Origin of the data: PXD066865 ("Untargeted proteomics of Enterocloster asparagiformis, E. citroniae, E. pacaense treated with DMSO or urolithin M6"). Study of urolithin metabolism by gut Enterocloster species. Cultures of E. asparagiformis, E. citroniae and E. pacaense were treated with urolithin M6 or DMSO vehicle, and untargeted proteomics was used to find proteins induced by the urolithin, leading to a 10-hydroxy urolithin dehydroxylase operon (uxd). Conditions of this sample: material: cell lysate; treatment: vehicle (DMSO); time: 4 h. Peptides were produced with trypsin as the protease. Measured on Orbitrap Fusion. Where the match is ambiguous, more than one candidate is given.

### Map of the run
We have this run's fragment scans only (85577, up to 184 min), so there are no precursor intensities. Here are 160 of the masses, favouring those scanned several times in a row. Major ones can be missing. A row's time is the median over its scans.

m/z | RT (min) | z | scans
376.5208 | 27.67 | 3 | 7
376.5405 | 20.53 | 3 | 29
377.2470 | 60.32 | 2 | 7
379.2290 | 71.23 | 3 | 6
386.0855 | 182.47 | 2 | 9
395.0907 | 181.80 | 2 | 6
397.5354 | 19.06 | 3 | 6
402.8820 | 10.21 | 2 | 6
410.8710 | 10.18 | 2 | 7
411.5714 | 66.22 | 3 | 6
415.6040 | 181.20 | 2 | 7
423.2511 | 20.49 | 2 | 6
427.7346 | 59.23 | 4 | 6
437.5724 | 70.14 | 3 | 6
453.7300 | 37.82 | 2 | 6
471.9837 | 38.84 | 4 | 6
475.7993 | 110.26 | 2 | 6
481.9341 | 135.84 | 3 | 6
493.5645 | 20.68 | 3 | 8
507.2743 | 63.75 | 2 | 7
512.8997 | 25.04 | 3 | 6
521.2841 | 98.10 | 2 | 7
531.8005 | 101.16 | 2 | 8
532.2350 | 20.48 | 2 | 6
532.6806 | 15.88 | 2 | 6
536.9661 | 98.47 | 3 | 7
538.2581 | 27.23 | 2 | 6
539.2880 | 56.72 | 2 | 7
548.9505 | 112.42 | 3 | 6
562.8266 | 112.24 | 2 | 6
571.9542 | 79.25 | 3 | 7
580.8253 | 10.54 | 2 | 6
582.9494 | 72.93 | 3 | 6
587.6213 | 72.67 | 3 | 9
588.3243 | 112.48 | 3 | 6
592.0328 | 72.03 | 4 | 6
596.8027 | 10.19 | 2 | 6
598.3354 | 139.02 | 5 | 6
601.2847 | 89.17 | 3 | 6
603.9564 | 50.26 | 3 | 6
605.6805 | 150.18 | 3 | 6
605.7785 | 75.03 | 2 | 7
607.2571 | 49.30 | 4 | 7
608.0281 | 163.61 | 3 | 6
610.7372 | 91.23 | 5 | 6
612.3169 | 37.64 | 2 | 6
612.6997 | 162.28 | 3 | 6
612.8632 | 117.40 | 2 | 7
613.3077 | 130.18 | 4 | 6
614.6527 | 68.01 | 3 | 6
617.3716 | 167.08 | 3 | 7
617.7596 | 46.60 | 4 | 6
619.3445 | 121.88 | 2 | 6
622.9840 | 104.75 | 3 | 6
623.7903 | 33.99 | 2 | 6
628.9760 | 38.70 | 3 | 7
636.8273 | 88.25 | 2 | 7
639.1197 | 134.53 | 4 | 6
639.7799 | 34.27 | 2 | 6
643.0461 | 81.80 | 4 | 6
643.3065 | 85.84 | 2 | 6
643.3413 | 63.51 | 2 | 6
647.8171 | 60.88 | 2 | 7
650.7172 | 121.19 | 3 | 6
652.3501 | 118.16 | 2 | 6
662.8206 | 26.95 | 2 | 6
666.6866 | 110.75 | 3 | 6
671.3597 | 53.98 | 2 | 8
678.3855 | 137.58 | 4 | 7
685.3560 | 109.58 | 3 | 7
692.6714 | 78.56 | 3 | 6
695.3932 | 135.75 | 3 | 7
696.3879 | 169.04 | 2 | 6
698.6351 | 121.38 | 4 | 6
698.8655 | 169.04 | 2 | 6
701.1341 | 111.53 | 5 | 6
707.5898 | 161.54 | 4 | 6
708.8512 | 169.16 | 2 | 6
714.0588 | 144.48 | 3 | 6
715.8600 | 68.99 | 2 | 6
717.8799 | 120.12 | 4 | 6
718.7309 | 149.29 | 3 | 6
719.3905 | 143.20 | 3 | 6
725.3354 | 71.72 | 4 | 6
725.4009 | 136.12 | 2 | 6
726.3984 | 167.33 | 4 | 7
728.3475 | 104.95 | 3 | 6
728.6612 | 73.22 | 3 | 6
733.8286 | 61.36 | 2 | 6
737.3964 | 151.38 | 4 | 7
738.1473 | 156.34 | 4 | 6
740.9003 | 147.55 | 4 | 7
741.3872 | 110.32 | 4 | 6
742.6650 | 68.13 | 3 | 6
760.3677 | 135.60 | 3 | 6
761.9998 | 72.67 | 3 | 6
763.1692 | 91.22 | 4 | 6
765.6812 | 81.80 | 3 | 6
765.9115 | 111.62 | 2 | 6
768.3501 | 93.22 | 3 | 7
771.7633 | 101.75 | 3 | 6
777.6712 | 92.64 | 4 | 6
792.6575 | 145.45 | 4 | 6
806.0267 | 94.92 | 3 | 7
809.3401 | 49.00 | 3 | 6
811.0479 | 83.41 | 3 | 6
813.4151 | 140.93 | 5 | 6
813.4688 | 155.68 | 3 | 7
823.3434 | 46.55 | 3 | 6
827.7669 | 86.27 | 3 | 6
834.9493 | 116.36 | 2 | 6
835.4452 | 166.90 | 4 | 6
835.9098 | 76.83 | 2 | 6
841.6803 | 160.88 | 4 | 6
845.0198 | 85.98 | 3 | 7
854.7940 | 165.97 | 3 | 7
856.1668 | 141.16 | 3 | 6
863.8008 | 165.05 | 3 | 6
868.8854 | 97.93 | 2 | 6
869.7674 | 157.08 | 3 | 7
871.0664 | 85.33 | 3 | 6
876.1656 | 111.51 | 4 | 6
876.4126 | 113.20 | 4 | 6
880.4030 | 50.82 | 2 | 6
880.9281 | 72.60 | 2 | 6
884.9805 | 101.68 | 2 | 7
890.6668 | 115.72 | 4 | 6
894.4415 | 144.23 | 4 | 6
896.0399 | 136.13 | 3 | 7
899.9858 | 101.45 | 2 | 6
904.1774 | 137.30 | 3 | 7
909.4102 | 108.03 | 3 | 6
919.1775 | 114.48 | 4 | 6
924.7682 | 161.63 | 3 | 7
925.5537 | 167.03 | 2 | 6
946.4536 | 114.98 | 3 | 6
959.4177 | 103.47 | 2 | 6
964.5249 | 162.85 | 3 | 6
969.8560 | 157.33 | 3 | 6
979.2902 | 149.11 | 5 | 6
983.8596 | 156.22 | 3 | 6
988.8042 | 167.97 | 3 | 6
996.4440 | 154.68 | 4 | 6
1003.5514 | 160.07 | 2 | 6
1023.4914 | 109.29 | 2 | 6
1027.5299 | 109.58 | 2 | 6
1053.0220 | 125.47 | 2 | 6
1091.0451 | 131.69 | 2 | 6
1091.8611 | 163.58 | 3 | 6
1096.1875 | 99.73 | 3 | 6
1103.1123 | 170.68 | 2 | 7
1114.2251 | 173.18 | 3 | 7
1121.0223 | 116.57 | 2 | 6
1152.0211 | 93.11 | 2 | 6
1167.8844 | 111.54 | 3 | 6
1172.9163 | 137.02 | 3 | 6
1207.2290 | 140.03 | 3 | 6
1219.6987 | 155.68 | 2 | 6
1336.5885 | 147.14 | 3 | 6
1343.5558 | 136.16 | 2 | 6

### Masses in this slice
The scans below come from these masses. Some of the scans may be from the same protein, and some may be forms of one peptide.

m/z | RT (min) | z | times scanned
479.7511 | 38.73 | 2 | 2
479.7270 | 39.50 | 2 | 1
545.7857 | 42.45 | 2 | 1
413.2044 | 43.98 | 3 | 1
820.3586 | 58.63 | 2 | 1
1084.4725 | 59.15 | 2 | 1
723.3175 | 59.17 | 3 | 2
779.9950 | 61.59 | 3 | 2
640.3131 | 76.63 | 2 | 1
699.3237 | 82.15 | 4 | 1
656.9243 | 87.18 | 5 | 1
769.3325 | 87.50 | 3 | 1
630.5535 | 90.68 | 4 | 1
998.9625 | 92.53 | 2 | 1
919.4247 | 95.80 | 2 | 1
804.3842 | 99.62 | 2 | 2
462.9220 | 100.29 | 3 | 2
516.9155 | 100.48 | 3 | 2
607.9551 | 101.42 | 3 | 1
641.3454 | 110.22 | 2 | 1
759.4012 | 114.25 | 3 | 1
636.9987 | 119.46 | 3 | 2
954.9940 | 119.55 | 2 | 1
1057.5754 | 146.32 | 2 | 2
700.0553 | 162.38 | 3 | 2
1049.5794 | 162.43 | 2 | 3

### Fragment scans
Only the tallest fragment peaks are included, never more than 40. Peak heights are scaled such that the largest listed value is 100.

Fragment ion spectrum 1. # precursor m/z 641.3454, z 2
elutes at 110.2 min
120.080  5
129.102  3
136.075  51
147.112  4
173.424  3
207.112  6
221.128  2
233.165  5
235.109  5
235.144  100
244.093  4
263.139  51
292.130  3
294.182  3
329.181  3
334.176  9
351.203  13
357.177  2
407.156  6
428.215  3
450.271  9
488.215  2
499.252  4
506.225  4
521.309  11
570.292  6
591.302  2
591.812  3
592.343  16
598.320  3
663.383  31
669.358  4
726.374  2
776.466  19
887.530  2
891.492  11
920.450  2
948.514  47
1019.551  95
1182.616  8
Suggested sequence: VYAGDIAAAVGFK
Match probability: 99%
Peaks accounted for: 120.080 is immonium F; 129.102 is y1-H2O; 136.075 is immonium Y; 147.112 is y1; 207.112 is int. YA-CO; 235.109 is int. YA; 235.144 is a2; 244.093 is int. AGD; 263.139 is b2; 292.130 is int. YAG; 294.182 is y2; 334.176 is b3; 351.203 is y3; 357.177 is int. AGDI; 407.156 is int. YAGD; 450.271 is y4; 488.215 is b5-H2O; 506.225 is b5; 521.309 is y5; 591.812 is y12++; 592.343 is y6; 663.383 is y7; 776.466 is y8; 891.492 is y9; 948.514 is y10; 1019.551 is y11; 1182.616 is y12

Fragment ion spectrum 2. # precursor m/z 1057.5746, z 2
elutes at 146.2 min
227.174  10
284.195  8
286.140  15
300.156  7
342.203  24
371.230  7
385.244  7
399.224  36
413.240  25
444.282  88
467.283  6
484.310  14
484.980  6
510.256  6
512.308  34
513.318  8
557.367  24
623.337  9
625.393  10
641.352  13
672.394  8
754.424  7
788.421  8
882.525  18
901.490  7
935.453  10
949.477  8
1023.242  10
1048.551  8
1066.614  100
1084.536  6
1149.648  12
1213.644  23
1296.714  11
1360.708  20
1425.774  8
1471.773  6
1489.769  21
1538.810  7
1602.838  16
Suggested sequence: LLDAVIEFM(ox)PSPLDIPSIK
Match probability: 99%
Peaks accounted for: 227.174 is b2; 284.195 is int. AVI; 286.140 is int. DAV; 300.156 is int. LDA; 342.203 is b3; 385.244 is a4; 399.224 is int. LDAV; 413.240 is b4; 444.282 is y4; 484.310 is a5; 510.256 is int. PSPLD; 512.308 is b5; 557.367 is y5; 623.337 is int. PSPLDI; 625.393 is b6; 672.394 is y6; 754.424 is b7; 882.525 is y8; 901.490 is b8; 1048.551 is b9; 1066.614 is y10; 1149.648 is y11-CH4SO; 1213.644 is y11; 1296.714 is y12-CH4SO; 1360.708 is y12; 1471.773 is y13-H2O; 1489.769 is y13; 1602.838 is y14

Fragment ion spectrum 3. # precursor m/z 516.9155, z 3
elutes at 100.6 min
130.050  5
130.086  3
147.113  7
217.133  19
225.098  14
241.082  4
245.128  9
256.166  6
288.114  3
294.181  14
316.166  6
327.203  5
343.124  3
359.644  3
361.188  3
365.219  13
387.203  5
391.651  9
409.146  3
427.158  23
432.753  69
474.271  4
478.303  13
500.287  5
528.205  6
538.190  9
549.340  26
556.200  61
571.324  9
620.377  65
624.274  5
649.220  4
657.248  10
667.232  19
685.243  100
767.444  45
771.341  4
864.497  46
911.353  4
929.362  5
Suggested sequence: HSSDEEPFAALAFK
Match probability: 99%
Peaks accounted for: 130.086 is y1-NH3; 147.113 is y1; 217.133 is int. PF-CO; 225.098 is b2; 245.128 is int. PF; 256.166 is int. AAL; 294.181 is y2; 316.166 is int. PFA; 327.203 is int. AALA; 343.124 is b6++; 365.219 is y3; 387.203 is int. PFAA; 391.651 is b7++; 409.146 is b4-H2O; 427.158 is b4; 432.753 is y8++; 478.303 is y4; 500.287 is int. PFAAL; 528.205 is a5; 538.190 is b5-H2O; 549.340 is y5; 556.200 is b5; 571.324 is int. PFAALA; 620.377 is y6; 657.248 is a6; 667.232 is b6-H2O; 685.243 is b6; 767.444 is y7; 864.497 is y8; 911.353 is b8-H2O; 929.362 is b8

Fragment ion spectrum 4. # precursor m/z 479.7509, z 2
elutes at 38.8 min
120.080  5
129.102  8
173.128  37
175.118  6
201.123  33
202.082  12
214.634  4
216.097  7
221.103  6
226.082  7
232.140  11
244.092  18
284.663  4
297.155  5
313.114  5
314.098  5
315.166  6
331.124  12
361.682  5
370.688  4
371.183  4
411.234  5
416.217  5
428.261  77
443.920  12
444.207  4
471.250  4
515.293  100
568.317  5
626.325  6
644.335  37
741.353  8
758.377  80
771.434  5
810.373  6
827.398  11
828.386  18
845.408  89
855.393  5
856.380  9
Suggested sequence: ISNESPVGR
Match probability: 99%
Peaks accounted for: 173.128 is a2; 175.118 is y1; 201.123 is b2; 202.082 is int. SN; 214.634 is y4++; 216.097 is int. NE-CO; 226.082 is int. NE-H2O; 232.140 is y2; 244.092 is int. NE; 297.155 is b3-H2O; 313.114 is int. SNE-H2O; 315.166 is b3; 331.124 is int. SNE; 370.688 is y7-H2O++; 371.183 is y7-NH3++; 411.234 is y4-NH3; 428.261 is y4; 444.207 is b4; 515.293 is y5; 626.325 is y6-H2O; 644.335 is y6; 741.353 is y7-NH3; 758.377 is y7; 827.398 is y8-H2O; 828.386 is y8-NH3; 845.408 is y8

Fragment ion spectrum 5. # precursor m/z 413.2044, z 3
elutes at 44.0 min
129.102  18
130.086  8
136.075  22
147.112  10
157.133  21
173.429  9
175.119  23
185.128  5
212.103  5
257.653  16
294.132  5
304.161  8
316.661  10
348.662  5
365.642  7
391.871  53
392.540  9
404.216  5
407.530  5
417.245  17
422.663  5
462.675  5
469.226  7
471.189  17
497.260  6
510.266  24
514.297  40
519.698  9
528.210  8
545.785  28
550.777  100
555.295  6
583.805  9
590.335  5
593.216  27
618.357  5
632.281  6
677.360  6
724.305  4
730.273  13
Suggested sequence: M(ox)AGREYPLER
Match probability: 99%
Peaks accounted for: 136.075 is immonium Y; 175.119 is y1; 212.103 is b3-CH4SO; 257.653 is y4++; 304.161 is y2; 391.871 is precursor-CH4SO+++; 407.530 is precursor-NH3+++; 417.245 is y3; 510.266 is y8++; 514.297 is y4; 545.785 is y9++; 677.360 is y5; 724.305 is b6

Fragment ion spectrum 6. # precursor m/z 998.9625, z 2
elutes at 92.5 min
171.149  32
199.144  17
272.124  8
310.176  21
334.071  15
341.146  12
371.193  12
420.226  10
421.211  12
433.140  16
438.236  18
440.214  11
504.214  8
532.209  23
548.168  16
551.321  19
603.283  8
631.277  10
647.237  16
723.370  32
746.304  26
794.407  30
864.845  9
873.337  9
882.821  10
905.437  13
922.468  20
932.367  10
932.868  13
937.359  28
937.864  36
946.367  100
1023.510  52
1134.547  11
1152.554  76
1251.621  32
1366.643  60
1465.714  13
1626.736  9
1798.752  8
Suggested sequence: VVGDC[+58.0055]VDVETQAGDIQYK
Match probability: 90%
Peaks accounted for: 171.149 is a2; 199.144 is b2; 272.124 is int. VGD; 310.176 is y2; 334.071 is int. GDC[+58.0055]; 371.193 is b4; 420.226 is y3-H2O; 421.211 is y3-NH3; 433.140 is int. VGDC[+58.0055]; 438.236 is y3; 504.214 is a5; 532.209 is b5; 551.321 is y4; 603.283 is a6; 631.277 is b6; 723.370 is y6; 746.304 is b7; 794.407 is y7; 905.437 is y8-NH3; 922.468 is y8; 1023.510 is y9; 1134.547 is y10-H2O; 1152.554 is y10; 1251.621 is y11; 1366.643 is y12; 1465.714 is y13; 1626.736 is y14

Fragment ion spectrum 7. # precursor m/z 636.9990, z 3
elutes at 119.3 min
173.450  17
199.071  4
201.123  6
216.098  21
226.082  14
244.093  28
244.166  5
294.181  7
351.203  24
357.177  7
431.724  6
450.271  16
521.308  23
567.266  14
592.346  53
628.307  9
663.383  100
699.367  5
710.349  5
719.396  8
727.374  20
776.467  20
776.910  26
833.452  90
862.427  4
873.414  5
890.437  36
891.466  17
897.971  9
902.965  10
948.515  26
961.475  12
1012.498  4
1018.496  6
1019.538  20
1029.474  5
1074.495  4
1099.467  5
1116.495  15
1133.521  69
Against scan 1, this peptide measures about 627.30 Da heavier. The peaks in common include scan 1's y2, y3, y4, y5, y6, y7, y8 and y10. Moved by the same mass: that scan's b2 to 890.437 (b7 here), b3 to 961.475 (b8 here), b5 to 1133.521 (b10 here).
Suggested sequence: NELDRVYAGDIAAAVGFK
Match probability: 99%
Peaks accounted for: 216.098 is a2; 226.082 is b2-H2O; 244.093 is b2; 294.181 is y2; 351.203 is y3; 357.177 is b3; 450.271 is y4; 521.308 is y5; 567.266 is b10++; 592.346 is y6; 628.307 is b5; 663.383 is y7; 710.349 is b6-NH3; 719.396 is y14++; 727.374 is b6; 776.467 is y8; 776.910 is y15++; 833.452 is y16++; 873.414 is b7-NH3; 890.437 is b7; 897.971 is y17++; 948.515 is y10; 961.475 is b8; 1018.496 is b9; 1116.495 is b10-NH3; 1133.521 is b10

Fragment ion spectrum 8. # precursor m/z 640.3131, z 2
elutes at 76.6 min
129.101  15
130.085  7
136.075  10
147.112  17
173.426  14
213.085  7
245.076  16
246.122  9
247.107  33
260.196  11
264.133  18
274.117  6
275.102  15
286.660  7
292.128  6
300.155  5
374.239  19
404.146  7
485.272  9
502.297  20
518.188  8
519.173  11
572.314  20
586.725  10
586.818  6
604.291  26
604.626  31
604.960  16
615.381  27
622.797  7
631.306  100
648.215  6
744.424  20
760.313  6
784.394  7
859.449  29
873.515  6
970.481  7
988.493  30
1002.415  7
Suggested sequence: QYEDELQNLK
Match probability: 99%
Peaks accounted for: 129.101 is y1-H2O; 130.085 is y1-NH3; 136.075 is immonium Y; 147.112 is y1; 245.076 is int. ED; 260.196 is y2; 264.133 is a2; 274.117 is b2-H2O; 275.102 is b2-NH3; 292.128 is b2; 374.239 is y3; 404.146 is b3-NH3; 485.272 is y4-NH3; 502.297 is y4; 518.188 is b4-H2O; 519.173 is b4-NH3; 615.381 is y5; 631.306 is precursor-H2O++; 648.215 is b5-NH3; 744.424 is y6; 760.313 is b6-H2O; 859.449 is y7; 970.481 is y8-H2O; 988.493 is y8; 1002.415 is b8-H2O

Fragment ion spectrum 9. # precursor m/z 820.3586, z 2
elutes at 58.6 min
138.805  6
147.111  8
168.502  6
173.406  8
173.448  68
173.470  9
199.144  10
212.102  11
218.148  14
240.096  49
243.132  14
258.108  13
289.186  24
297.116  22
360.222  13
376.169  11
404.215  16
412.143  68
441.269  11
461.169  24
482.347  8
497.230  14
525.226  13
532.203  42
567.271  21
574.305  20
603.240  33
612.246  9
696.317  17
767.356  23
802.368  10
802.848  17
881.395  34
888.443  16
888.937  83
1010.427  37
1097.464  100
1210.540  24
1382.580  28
Suggested sequence: EQGDLSENAEYDAAK
Match probability: 99%
Peaks accounted for: 147.111 is y1; 218.148 is y2; 240.096 is b2-H2O; 258.108 is b2; 289.186 is y3; 297.116 is b3-H2O; 404.215 is y4; 412.143 is b4-H2O; 525.226 is b5-H2O; 567.271 is y5; 612.246 is b6-H2O; 696.317 is y6; 767.356 is y7; 881.395 is y8; 1010.427 is y9; 1097.464 is y10; 1210.540 is y11; 1382.580 is y13

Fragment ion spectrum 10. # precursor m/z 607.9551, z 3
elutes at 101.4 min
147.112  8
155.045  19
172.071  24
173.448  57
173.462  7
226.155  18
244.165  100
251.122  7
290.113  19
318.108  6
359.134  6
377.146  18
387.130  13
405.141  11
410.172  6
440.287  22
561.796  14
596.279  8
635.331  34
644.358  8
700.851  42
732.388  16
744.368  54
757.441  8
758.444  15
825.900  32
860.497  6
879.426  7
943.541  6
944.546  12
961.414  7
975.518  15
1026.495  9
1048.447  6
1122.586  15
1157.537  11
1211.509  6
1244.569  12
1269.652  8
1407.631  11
Suggested sequence: GNYSMFFDKYEPVPK
Match probability: 99%
Peaks accounted for: 147.112 is y1; 155.045 is b2-NH3; 172.071 is b2; 226.155 is y2-H2O; 244.165 is y2; 318.108 is b3-NH3; 405.141 is b4-NH3; 410.172 is int. FFD; 440.287 is y4; 561.796 is y9++; 635.331 is y10++; 700.851 is y11++; 732.388 is y6; 744.368 is y12++; 825.900 is y13++; 860.497 is y7; 975.518 is y8; 1122.586 is y9; 1269.652 is y10

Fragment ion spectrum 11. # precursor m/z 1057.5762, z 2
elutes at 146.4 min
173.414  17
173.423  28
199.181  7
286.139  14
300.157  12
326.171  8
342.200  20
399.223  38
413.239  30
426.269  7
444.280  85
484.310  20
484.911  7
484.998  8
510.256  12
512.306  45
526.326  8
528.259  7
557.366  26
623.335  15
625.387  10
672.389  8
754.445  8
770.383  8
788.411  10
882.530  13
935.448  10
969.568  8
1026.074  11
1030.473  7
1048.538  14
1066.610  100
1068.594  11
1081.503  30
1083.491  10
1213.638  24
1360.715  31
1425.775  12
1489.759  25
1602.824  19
The same precursor as scan 2 and at about the same time. The peaks in common include scan 2's y5, y6, y8, y10, y11, y12, y13 and y14.
Suggested sequence: LLDAVIEFM(ox)PSPLDIPSIK
Match probability: 99%
Peaks accounted for: 199.181 is a2; 286.139 is int. DAV; 300.157 is int. LDA; 326.171 is int. PLD; 342.200 is b3; 399.223 is int. LDAV; 413.239 is b4; 426.269 is y4-H2O; 444.280 is y4; 484.310 is a5; 510.256 is int. PSPLD; 512.306 is b5; 557.366 is y5; 623.335 is int. PSPLDI; 625.387 is b6; 672.389 is y6; 754.445 is b7; 882.530 is y8; 969.568 is y9; 1048.538 is b9; 1066.610 is y10; 1213.638 is y11; 1360.715 is y12; 1489.759 is y13; 1602.824 is y14

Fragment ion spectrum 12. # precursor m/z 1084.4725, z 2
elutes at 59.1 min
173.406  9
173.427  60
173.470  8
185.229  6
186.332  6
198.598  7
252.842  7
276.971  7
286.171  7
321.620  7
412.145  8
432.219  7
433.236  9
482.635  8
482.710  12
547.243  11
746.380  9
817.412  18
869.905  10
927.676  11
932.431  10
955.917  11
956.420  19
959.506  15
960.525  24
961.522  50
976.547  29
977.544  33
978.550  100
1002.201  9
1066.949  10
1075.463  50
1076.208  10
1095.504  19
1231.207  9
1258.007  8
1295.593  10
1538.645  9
Against scan 9, the neutral mass is about 528.23 Da heavier. Moved by the same mass: scan 9's y2 to 746.380 (y6 here), y3 to 817.412 (y7 here), y4 to 932.431 (y8 here), y5 to 1095.504 (y9 here), y7 to 1295.593 (y11 here).
Suggested sequence: EQGDLSENAEYDAAKDEQR
Match probability: 99%
Peaks accounted for: 412.145 is b4-H2O; 432.219 is y3; 547.243 is y4; 746.380 is y6; 817.412 is y7; 869.905 is y15++; 932.431 is y8; 955.917 is y17++; 956.420 is y17++ iso1; 1075.463 is precursor-H2O++; 1095.504 is y9; 1295.593 is y11; 1538.645 is y13

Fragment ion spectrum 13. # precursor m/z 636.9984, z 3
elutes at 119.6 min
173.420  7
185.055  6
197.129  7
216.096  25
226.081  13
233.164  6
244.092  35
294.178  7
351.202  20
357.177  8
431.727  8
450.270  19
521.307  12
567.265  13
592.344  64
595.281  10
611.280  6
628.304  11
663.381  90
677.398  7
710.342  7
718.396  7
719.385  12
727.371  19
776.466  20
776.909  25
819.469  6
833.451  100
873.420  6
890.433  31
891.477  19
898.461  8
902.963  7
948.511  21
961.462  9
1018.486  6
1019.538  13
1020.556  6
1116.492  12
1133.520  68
Same precursor as scan 7 and at about the same time. Recurring here: scan 7's y5, y6, y7, y8, y10, y14++, y15++ and y16++.
Suggested sequence: NELDRVYAGDIAAAVGFK
Match probability: 99%
Peaks accounted for: 216.096 is a2; 226.081 is b2-H2O; 244.092 is b2; 294.178 is y2; 351.202 is y3; 357.177 is b3; 450.270 is y4; 521.307 is y5; 567.265 is b10++; 592.344 is y6; 611.280 is b5-NH3; 628.304 is b5; 663.381 is y7; 710.342 is b6-NH3; 719.385 is y14++; 727.371 is b6; 776.466 is y8; 776.909 is y15++; 833.451 is y16++; 890.433 is b7; 948.511 is y10; 961.462 is b8; 1018.486 is b9; 1019.538 is y11; 1116.492 is b10-NH3; 1133.520 is b10

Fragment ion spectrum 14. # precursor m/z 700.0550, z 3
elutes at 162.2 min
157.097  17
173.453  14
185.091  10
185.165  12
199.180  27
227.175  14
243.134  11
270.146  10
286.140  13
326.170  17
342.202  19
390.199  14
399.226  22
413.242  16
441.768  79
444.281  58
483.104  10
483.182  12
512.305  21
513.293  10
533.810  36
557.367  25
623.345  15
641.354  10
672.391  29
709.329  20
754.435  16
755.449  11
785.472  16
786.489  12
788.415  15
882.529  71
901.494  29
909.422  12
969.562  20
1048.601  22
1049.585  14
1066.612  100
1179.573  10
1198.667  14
Compared with scan 2, this peptide measures about 15.99 Da lighter. Shared peaks include that scan's b5, b7, b8, y4, y5, y6, y8 and y10.
Suggested sequence: LLDAVIEFMPSPLDIPSIK
Match probability: 99%
Peaks accounted for: 157.097 is int. PS-CO; 185.091 is int. PS; 199.180 is a2; 227.175 is b2; 243.134 is int. IE; 286.140 is int. DAV; 326.170 is int. PLD; 342.202 is b3; 390.199 is int. IEF; 399.226 is int. LDAV; 413.242 is b4; 441.768 is y8++; 444.281 is y4; 512.305 is b5; 533.810 is y10++; 557.367 is y5; 672.391 is y6; 754.435 is b7; 785.472 is y7; 882.529 is y8; 901.494 is b8; 969.562 is y9; 1048.601 is y10-H2O; 1049.585 is y10-NH3; 1066.612 is y10

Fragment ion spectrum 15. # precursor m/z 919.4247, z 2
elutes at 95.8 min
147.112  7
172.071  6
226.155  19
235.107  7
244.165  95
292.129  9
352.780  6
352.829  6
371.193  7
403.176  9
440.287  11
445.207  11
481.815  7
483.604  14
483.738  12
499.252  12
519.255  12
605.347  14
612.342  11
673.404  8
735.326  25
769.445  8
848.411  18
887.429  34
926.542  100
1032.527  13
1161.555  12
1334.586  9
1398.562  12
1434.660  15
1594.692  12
Compared with scan 10, this peptide measures about 15.99 Da heavier. Shared peaks include scan 10's b2, y1, y2 and y4.
Suggested sequence: GNYSM(ox)FFDKYEPVPK
Match probability: 90%
Peaks accounted for: 147.112 is y1; 172.071 is b2; 226.155 is y2-H2O; 244.165 is y2; 440.287 is y4; 887.429 is precursor-CH4SO++; 1398.562 is b11; 1594.692 is b13

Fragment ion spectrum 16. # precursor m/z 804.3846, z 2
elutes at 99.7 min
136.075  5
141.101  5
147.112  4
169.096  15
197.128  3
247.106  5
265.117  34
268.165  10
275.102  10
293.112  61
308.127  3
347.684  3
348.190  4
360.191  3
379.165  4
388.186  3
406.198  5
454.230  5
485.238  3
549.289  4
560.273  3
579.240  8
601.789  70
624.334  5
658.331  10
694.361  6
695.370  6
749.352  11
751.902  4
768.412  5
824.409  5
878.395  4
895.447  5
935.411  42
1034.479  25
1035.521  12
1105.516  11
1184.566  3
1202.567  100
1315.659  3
Suggested sequence: EYIPAVGEGIAEAC[+58.0055]K
Match probability: 90%
Peaks accounted for: 136.075 is immonium Y; 141.101 is int. PA-CO; 147.112 is y1; 169.096 is int. PA; 265.117 is a2; 268.165 is int. PAV; 275.102 is b2-H2O; 293.112 is b2; 308.127 is y2; 379.165 is y3; 388.186 is b3-H2O; 406.198 is b3; 454.230 is int. PAVGE; 485.238 is b4-H2O; 579.240 is y5; 601.789 is y12++; 658.331 is y13++; 749.352 is y7; 878.395 is y8; 935.411 is y9; 1034.479 is y10; 1105.516 is y11; 1184.566 is y12-H2O; 1202.567 is y12; 1315.659 is y13

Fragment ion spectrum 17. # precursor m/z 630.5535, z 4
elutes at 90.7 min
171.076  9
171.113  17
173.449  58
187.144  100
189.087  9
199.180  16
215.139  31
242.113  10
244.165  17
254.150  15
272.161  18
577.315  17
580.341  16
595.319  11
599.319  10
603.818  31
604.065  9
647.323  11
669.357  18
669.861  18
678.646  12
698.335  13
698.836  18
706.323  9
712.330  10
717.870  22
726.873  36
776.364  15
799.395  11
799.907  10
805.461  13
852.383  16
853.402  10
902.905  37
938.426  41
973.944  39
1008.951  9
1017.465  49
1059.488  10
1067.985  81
Suggested sequence: GITITSAATTC[+58.0055]HWTLQENC[+58.0055]KPK
Match probability: 90%
Peaks accounted for: 171.076 is int. TS-H2O; 171.113 is b2; 187.144 is int. IT-CO; 189.087 is int. TS; 215.139 is int. IT; 244.165 is y2; 254.150 is b3-H2O; 272.161 is b3; 647.323 is y5; 678.646 is y17+++; 712.330 is y18+++; 776.364 is y6; 799.395 is b15-H2O++; 852.383 is y13++; 902.905 is y14++; 938.426 is y15++; 973.944 is y16++; 1008.951 is y17-NH3++; 1017.465 is y17++; 1059.488 is y18-NH3++; 1067.985 is y18++

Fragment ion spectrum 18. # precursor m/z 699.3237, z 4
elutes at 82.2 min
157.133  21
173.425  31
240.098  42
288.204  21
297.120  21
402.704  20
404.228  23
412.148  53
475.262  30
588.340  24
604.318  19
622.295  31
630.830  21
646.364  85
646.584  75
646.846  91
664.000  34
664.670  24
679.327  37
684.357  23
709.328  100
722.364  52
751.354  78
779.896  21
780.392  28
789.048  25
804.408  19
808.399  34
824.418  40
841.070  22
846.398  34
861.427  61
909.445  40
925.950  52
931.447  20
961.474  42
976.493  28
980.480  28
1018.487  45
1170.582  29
Suggested sequence: EQGDLSENAEYDAAKDEQRDIELR
Match probability: 90%
Peaks accounted for: 240.098 is b2-H2O; 288.204 is y2; 297.120 is b3-H2O; 412.148 is b4-H2O; 679.327 is y17+++; 751.354 is y19+++; 779.896 is y13++; 780.392 is y13++ iso1; 789.048 is y20+++; 846.398 is y22+++; 861.427 is y14++; 925.950 is y15++; 961.474 is y16++; 1018.487 is y17++

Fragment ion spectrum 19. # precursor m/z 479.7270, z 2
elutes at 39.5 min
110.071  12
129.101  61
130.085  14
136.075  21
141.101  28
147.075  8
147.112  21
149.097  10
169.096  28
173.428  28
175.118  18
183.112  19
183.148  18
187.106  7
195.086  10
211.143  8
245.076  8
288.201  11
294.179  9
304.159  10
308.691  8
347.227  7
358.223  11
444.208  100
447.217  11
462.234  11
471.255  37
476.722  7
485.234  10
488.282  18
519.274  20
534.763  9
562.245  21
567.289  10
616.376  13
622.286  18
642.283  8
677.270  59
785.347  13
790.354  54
Suggested sequence: APLDEEER
Match probability: 99%
Peaks accounted for: 141.101 is a2; 169.096 is b2; 175.118 is y1; 183.148 is int. PL-CO; 211.143 is int. PL; 245.076 is int. DE; 304.159 is y2; 444.208 is y7++; 562.245 is y4; 677.270 is y5; 790.354 is y6

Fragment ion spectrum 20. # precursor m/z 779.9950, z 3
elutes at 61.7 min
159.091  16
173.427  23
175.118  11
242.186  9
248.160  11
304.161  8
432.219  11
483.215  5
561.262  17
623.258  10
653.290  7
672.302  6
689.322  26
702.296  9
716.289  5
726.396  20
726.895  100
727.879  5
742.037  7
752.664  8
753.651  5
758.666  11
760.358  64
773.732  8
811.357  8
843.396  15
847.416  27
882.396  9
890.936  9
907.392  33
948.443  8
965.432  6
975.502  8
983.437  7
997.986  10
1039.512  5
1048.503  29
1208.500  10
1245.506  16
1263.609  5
Suggested sequence: IGDTHEGTATM(ox)DWM(ox)AQEQER
Match probability: 99%
Peaks accounted for: 159.091 is immonium W; 175.118 is y1; 304.161 is y2; 432.219 is y3; 483.215 is b10-H2O++; 561.262 is y4; 623.258 is b12++; 653.290 is b6; 689.322 is y5; 716.289 is b13++; 758.666 is precursor-CH4SO+++; 760.358 is y6; 811.357 is b8; 843.396 is y7-CH4SO; 882.396 is b9; 907.392 is y7; 965.432 is b10-H2O; 983.437 is b10; 1208.500 is y9; 1245.506 is b12

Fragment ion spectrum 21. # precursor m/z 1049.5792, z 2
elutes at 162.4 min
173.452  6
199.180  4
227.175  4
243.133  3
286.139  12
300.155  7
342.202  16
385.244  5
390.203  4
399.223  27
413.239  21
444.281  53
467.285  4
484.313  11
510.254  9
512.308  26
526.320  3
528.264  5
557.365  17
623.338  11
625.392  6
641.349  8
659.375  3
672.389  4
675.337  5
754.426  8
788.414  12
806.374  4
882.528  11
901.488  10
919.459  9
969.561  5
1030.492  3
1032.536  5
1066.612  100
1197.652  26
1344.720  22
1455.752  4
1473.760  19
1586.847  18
Same neutral mass as scan 14, in a different charge state and at about the same time. Recurring here: that scan's b5, b7, y4, y5, y6, y8, y9 and y10.
Suggested sequence: LLDAVIEFMPSPLDIPSIK
Match probability: 99%
Peaks accounted for: 199.180 is a2; 227.175 is b2; 243.133 is int. IE; 286.139 is int. DAV; 300.155 is int. LDA; 342.202 is b3; 385.244 is a4; 390.203 is int. IEF; 399.223 is int. LDAV; 413.239 is b4; 444.281 is y4; 484.313 is a5; 510.254 is int. PSPLD; 512.308 is b5; 557.365 is y5; 623.338 is int. PSPLDI; 625.392 is b6; 672.389 is y6; 754.426 is b7; 882.528 is y8; 969.561 is y9; 1032.536 is b9; 1066.612 is y10; 1197.652 is y11; 1344.720 is y12; 1455.752 is y13-H2O; 1473.760 is y13; 1586.847 is y14

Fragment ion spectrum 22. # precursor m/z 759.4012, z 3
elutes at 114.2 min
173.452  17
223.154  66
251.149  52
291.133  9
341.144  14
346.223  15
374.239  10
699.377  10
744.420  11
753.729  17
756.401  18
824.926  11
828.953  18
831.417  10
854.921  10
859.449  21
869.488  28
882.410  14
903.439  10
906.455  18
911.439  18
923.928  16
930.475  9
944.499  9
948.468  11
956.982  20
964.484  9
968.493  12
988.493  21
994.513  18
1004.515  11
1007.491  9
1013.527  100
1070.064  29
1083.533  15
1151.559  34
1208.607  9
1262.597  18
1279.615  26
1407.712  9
Relative to scan 8, this peptide measures about 996.57 Da heavier. Shared peaks include that scan's y3, y6, y7 and y8.
Suggested sequence: HILTYAGLKQYEDELQNLK
Match probability: 99%
Peaks accounted for: 223.154 is a2; 251.149 is b2; 346.223 is b3-H2O; 374.239 is y3; 699.377 is b6; 744.420 is y6; 753.729 is precursor-NH3+++; 756.401 is b7; 824.926 is y14++; 831.417 is b14++; 859.449 is y7; 869.488 is b8; 906.455 is y15++; 948.468 is y16-NH3++; 956.982 is y16++; 988.493 is y8; 1004.515 is y17-H2O++; 1013.527 is y17++; 1070.064 is y18++; 1151.559 is y9; 1262.597 is y10-NH3; 1279.615 is y10; 1407.712 is y11

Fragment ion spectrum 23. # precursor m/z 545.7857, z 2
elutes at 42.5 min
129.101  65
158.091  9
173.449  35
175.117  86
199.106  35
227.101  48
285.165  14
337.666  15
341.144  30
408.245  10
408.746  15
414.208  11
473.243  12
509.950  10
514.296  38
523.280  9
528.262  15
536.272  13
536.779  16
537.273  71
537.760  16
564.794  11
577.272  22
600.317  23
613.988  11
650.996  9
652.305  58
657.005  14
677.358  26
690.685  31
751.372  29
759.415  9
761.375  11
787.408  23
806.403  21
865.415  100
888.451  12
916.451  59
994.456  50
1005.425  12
Relative to scan 5, the neutral mass is about 147.03 Da lighter. Recurring here: scan 5's y1, y4 and y5. Shifted by that mass: that scan's b6 to 577.272 (b5 here).
Suggested sequence: AGREYPLER
Match probability: 99%
Peaks accounted for: 158.091 is y1-NH3; 175.117 is y1; 285.165 is b3; 337.666 is b6++; 414.208 is b4; 473.243 is y7-NH3++; 514.296 is y4; 536.779 is precursor-H2O++; 537.273 is precursor-NH3++; 577.272 is b5; 677.358 is y5; 759.415 is a7; 787.408 is b7; 806.403 is y6; 888.451 is a8; 916.451 is b8

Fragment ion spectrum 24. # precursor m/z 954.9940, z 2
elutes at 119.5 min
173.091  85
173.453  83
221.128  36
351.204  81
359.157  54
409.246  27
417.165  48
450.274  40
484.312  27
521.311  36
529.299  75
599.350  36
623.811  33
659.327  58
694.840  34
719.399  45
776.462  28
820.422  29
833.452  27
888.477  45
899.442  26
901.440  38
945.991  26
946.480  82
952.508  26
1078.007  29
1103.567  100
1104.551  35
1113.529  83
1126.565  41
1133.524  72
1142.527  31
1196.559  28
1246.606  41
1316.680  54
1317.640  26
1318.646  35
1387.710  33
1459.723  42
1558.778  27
The same neutral mass as scan 13, at another charge and at about the same time. Recurring here: that scan's b10, y3, y4, y5, y8, y14++ and y16++.
Suggested sequence: NELDRVYAGDIAAAVGFK
Match probability: 90%
Peaks accounted for: 351.204 is y3; 450.274 is y4; 521.311 is y5; 623.811 is b11++; 659.327 is b12++; 694.840 is b13++; 719.399 is y14++; 776.462 is y8; 833.452 is y16++; 945.991 is precursor-H2O++; 946.480 is precursor-NH3++; 1133.524 is b10; 1246.606 is b11; 1317.640 is b12; 1318.646 is b12 iso1; 1459.723 is b14; 1558.778 is b15

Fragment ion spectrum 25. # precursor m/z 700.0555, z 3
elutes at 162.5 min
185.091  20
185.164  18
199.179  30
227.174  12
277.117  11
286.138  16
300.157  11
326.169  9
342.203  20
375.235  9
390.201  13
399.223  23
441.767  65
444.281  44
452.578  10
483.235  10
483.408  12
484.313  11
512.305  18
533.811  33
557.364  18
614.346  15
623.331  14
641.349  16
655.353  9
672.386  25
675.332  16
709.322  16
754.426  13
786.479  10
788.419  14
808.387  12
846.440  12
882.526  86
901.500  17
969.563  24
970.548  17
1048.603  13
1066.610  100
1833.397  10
Same neutral mass as scan 21, at another charge and at about the same time. Recurring here: scan 21's b5, b7, y4, y5, y6, y8, y9 and y10.
Suggested sequence: LLDAVIEFMPSPLDIPSIK
Match probability: 98%
Peaks accounted for: 185.091 is int. PS; 199.179 is a2; 227.174 is b2; 277.117 is int. EF; 286.138 is int. DAV; 326.169 is int. PLD; 342.203 is b3; 390.201 is int. IEF; 399.223 is int. LDAV; 441.767 is y8++; 444.281 is y4; 484.313 is a5; 512.305 is b5; 533.811 is y10++; 557.364 is y5; 672.386 is y6; 754.426 is b7; 882.526 is y8; 901.500 is b8; 969.563 is y9; 1048.603 is y10-H2O; 1066.610 is y10

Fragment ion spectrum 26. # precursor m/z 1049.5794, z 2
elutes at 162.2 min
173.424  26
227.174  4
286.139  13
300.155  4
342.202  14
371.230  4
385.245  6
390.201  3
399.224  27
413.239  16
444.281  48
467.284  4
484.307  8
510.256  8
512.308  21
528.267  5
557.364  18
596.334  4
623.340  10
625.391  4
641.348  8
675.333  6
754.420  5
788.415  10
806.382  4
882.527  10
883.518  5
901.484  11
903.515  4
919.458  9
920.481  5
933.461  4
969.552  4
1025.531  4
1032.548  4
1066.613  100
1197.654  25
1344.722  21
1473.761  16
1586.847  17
Same precursor as scan 21 and at about the same time. Shared peaks include scan 21's y5, y8, y9, y10, y11, y12, y13 and y14.
Suggested sequence: LLDAVIEFMPSPLDIPSIK
Match probability: 99%
Peaks accounted for: 227.174 is b2; 286.139 is int. DAV; 300.155 is int. LDA; 342.202 is b3; 385.245 is a4; 390.201 is int. IEF; 399.224 is int. LDAV; 413.239 is b4; 444.281 is y4; 510.256 is int. PSPLD; 512.308 is b5; 557.364 is y5; 623.340 is int. PSPLDI; 625.391 is b6; 882.527 is y8; 969.552 is y9; 1032.548 is b9; 1066.613 is y10; 1197.654 is y11; 1344.722 is y12; 1473.761 is y13; 1586.847 is y14

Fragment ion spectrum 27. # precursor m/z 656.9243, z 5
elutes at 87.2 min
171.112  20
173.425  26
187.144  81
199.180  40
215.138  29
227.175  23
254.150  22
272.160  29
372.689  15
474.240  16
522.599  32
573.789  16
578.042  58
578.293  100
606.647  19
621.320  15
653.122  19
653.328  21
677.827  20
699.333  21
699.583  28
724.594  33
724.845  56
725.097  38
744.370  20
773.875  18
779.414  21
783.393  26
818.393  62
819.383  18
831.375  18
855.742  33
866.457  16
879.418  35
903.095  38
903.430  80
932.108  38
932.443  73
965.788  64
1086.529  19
Suggested sequence: GITITSAATTC[+58.0055]HWTLQENC[+58.0055]KPKPGALEHR at M+1
Match probability: 85%
Peaks accounted for: 171.112 is b2; 254.150 is b3-H2O; 272.160 is b3; 653.122 is precursor-H2O^5; 653.328 is precursor-H2O^5 iso1; 779.414 is y7; 855.742 is y21+++; 879.418 is y22+++; 903.095 is y23+++; 903.430 is y23+++ iso1; 932.108 is y24+++; 932.443 is y24+++ iso1; 965.788 is y25+++

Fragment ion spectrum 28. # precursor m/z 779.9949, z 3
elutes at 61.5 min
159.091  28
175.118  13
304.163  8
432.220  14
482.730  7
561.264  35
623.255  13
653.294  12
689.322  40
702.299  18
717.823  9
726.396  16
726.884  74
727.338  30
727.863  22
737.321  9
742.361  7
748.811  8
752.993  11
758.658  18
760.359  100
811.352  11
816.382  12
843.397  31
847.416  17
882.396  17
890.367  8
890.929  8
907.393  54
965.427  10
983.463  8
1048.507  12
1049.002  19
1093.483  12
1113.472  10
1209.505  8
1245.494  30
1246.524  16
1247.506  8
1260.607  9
Same precursor as scan 20 and at about the same time. Shared peaks include scan 20's b12++, y1, y2, y3, y4, y5, y6 and y7.
Suggested sequence: IGDTHEGTATM(ox)DWM(ox)AQEQER
Match probability: 99%
Peaks accounted for: 159.091 is immonium W; 175.118 is y1; 304.163 is y2; 432.220 is y3; 561.264 is y4; 623.255 is b12++; 653.294 is b6; 689.322 is y5; 758.658 is precursor-CH4SO+++; 760.359 is y6; 811.352 is b8; 843.397 is y7-CH4SO; 882.396 is b9; 890.367 is y7-NH3; 907.393 is y7; 965.427 is b10-H2O; 1093.483 is y8; 1245.494 is b12

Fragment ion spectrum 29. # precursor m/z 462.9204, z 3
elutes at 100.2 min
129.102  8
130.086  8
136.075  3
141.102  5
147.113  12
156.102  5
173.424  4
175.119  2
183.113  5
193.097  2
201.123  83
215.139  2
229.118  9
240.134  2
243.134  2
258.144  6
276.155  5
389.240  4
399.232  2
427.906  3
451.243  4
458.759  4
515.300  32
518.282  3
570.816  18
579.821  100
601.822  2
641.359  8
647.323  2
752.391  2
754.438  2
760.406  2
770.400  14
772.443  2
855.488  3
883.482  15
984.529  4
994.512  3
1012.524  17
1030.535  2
Suggested sequence: DIELRIEELEK
Match probability: 99%
Peaks accounted for: 129.102 is y1-H2O; 130.086 is y1-NH3; 147.113 is y1; 201.123 is a2; 215.139 is int. IE-CO; 229.118 is b2; 243.134 is int. IE; 258.144 is y2-H2O; 276.155 is y2; 389.240 is y3; 399.232 is int. ELR; 458.759 is y7++; 515.300 is y8++; 518.282 is y4; 570.816 is y9-H2O++; 579.821 is y9++; 647.323 is y5; 760.406 is y6

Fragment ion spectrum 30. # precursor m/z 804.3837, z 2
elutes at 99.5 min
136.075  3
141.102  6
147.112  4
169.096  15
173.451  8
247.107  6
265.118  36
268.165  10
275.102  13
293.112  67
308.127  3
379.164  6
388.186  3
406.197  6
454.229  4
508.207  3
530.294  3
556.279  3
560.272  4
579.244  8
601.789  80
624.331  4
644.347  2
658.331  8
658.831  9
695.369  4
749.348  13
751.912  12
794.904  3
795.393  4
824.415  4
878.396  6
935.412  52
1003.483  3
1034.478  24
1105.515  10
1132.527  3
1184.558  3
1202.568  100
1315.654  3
The same precursor as scan 16 and at about the same time. Recurring here: scan 16's y8, y9, y10, y11, y12, y12++, y13 and y13++.
Suggested sequence: EYIPAVGEGIAEAC[+58.0055]K
Match probability: 90%
Peaks accounted for: 136.075 is immonium Y; 141.102 is int. PA-CO; 147.112 is y1; 169.096 is int. PA; 265.118 is a2; 268.165 is int. PAV; 275.102 is b2-H2O; 293.112 is b2; 308.127 is y2; 379.164 is y3; 388.186 is b3-H2O; 406.197 is b3; 454.229 is int. PAVGE; 508.207 is y4; 556.279 is b5-H2O; 579.244 is y5; 601.789 is y12++; 658.331 is y13++; 658.831 is y13++ iso1; 749.348 is y7; 878.396 is y8; 935.412 is y9; 1034.478 is y10; 1105.515 is y11; 1184.558 is y12-H2O; 1202.568 is y12; 1315.654 is y13

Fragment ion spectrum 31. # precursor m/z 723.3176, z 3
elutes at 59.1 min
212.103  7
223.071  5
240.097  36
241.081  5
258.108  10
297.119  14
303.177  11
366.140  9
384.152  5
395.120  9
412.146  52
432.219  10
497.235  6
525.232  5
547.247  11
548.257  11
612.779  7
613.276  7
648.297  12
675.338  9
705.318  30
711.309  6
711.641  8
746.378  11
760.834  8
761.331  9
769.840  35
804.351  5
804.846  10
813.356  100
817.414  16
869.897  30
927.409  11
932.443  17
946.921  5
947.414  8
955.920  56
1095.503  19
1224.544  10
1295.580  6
The same neutral mass as scan 12, in a different charge state and at about the same time. Recurring here: that scan's y4, y6, y7, y8, y9, y11, y15++ and y17++.
Suggested sequence: EQGDLSENAEYDAAKDEQR
Match probability: 99%
Peaks accounted for: 240.097 is b2-H2O; 241.081 is b2-NH3; 258.108 is b2; 297.119 is b3-H2O; 303.177 is y2; 412.146 is b4-H2O; 432.219 is y3; 525.232 is b5-H2O; 547.247 is y4; 548.257 is y9++; 612.779 is y10++; 613.276 is y10++ iso1; 648.297 is y11++; 675.338 is y5; 705.318 is y12++; 746.378 is y6; 760.834 is y13-H2O++; 761.331 is y13-NH3++; 769.840 is y13++; 804.351 is y14-H2O++; 804.846 is y14-NH3++; 813.356 is y14++; 817.414 is y7; 869.897 is y15++; 927.409 is y16++; 932.443 is y8; 946.921 is y17-H2O++; 947.414 is y17-NH3++; 955.920 is y17++; 1095.503 is y9; 1224.544 is y10; 1295.580 is y11

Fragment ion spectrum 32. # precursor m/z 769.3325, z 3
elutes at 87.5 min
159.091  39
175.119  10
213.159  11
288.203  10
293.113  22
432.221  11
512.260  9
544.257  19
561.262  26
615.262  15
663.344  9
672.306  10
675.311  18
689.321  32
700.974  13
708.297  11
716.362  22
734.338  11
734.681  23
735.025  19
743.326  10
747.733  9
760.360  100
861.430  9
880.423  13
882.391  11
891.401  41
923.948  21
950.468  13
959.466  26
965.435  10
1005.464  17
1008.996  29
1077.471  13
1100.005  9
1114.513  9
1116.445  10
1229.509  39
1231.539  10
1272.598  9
Against scan 28, the neutral mass is about 31.99 Da lighter. Shared peaks include scan 28's b9, y1, y3, y4, y5 and y6.
Suggested sequence: IGDTHEGTATMDWMAQEQER
Match probability: 90%
Peaks accounted for: 159.091 is immonium W; 175.119 is y1; 432.221 is y3; 561.262 is y4; 615.262 is b12++; 689.321 is y5; 708.297 is b13++; 743.326 is y6-NH3; 760.360 is y6; 882.391 is b9; 891.401 is y7; 965.435 is b10-H2O; 1077.471 is y8; 1229.509 is b12

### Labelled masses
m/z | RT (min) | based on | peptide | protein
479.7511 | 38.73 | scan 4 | ISNESPVGR | greA
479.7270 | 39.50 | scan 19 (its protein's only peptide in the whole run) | APLDEEER | Magnesium transporter (A0A3E2VB44) (rests on one peptide)
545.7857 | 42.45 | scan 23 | AGREYPLER | fusA
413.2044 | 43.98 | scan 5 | M(ox)AGREYPLER | fusA
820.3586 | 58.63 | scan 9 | EQGDLSENAEYDAAK | greA
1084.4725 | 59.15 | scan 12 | EQGDLSENAEYDAAKDEQR | greA
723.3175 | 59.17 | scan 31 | EQGDLSENAEYDAAKDEQR | greA
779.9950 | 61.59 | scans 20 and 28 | IGDTHEGTATM(ox)DWM(ox)AQEQER | fusA
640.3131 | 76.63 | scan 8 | QYEDELQNLK | greA
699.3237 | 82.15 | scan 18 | EQGDLSENAEYDAAKDEQRDIELR | greA
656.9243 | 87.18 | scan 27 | GITITSAATTC[+58.0055]HWTLQENC[+58.0055]KPKPGALEHR at M+1 | fusA
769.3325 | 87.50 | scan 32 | IGDTHEGTATMDWMAQEQER | fusA
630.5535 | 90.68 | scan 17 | GITITSAATTC[+58.0055]HWTLQENC[+58.0055]KPK | fusA
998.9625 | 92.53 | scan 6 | VVGDC[+58.0055]VDVETQAGDIQYK | greA
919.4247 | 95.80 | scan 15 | GNYSM(ox)FFDKYEPVPK | a variant or close relative of fusA
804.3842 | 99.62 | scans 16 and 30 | EYIPAVGEGIAEAC[+58.0055]K | a variant or close relative of fusA
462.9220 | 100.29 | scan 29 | DIELRIEELEK | greA
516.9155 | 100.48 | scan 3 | HSSDEEPFAALAFK | a variant or close relative of fusA
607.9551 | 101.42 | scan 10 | GNYSMFFDKYEPVPK | a variant or close relative of fusA
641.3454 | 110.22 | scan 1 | VYAGDIAAAVGFK | a variant or close relative of fusA
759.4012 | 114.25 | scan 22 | HILTYAGLKQYEDELQNLK | greA
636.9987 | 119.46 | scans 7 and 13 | NELDRVYAGDIAAAVGFK | a variant or close relative of fusA
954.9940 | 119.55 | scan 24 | NELDRVYAGDIAAAVGFK | a variant or close relative of fusA
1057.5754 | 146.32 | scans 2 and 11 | LLDAVIEFM(ox)PSPLDIPSIK | a variant or close relative of fusA
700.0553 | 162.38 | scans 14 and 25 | LLDAVIEFMPSPLDIPSIK | a variant or close relative of fusA
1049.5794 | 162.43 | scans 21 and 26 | LLDAVIEFMPSPLDIPSIK | a variant or close relative of fusA

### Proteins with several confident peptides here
- Scans 1, 2, 3, 5, 7, 10, 11, 13, 14, 15, 16, 17, 20, 21, 23, 24, 25, 26, 27, 28, 30 and 32: 11 peptides of Elongation factor G (fusA, A0A3E2VS62, Enterocloster citroniae) or of its close relatives.
- Scans 4, 6, 8, 9, 12, 18, 22, 29 and 31: 8 peptides of Transcription elongation factor GreA (greA, A0A3E2V352, Enterocloster citroniae). These scans cover residues 6-24, 40-69, 121-129 and 135-152 of its 160 residues.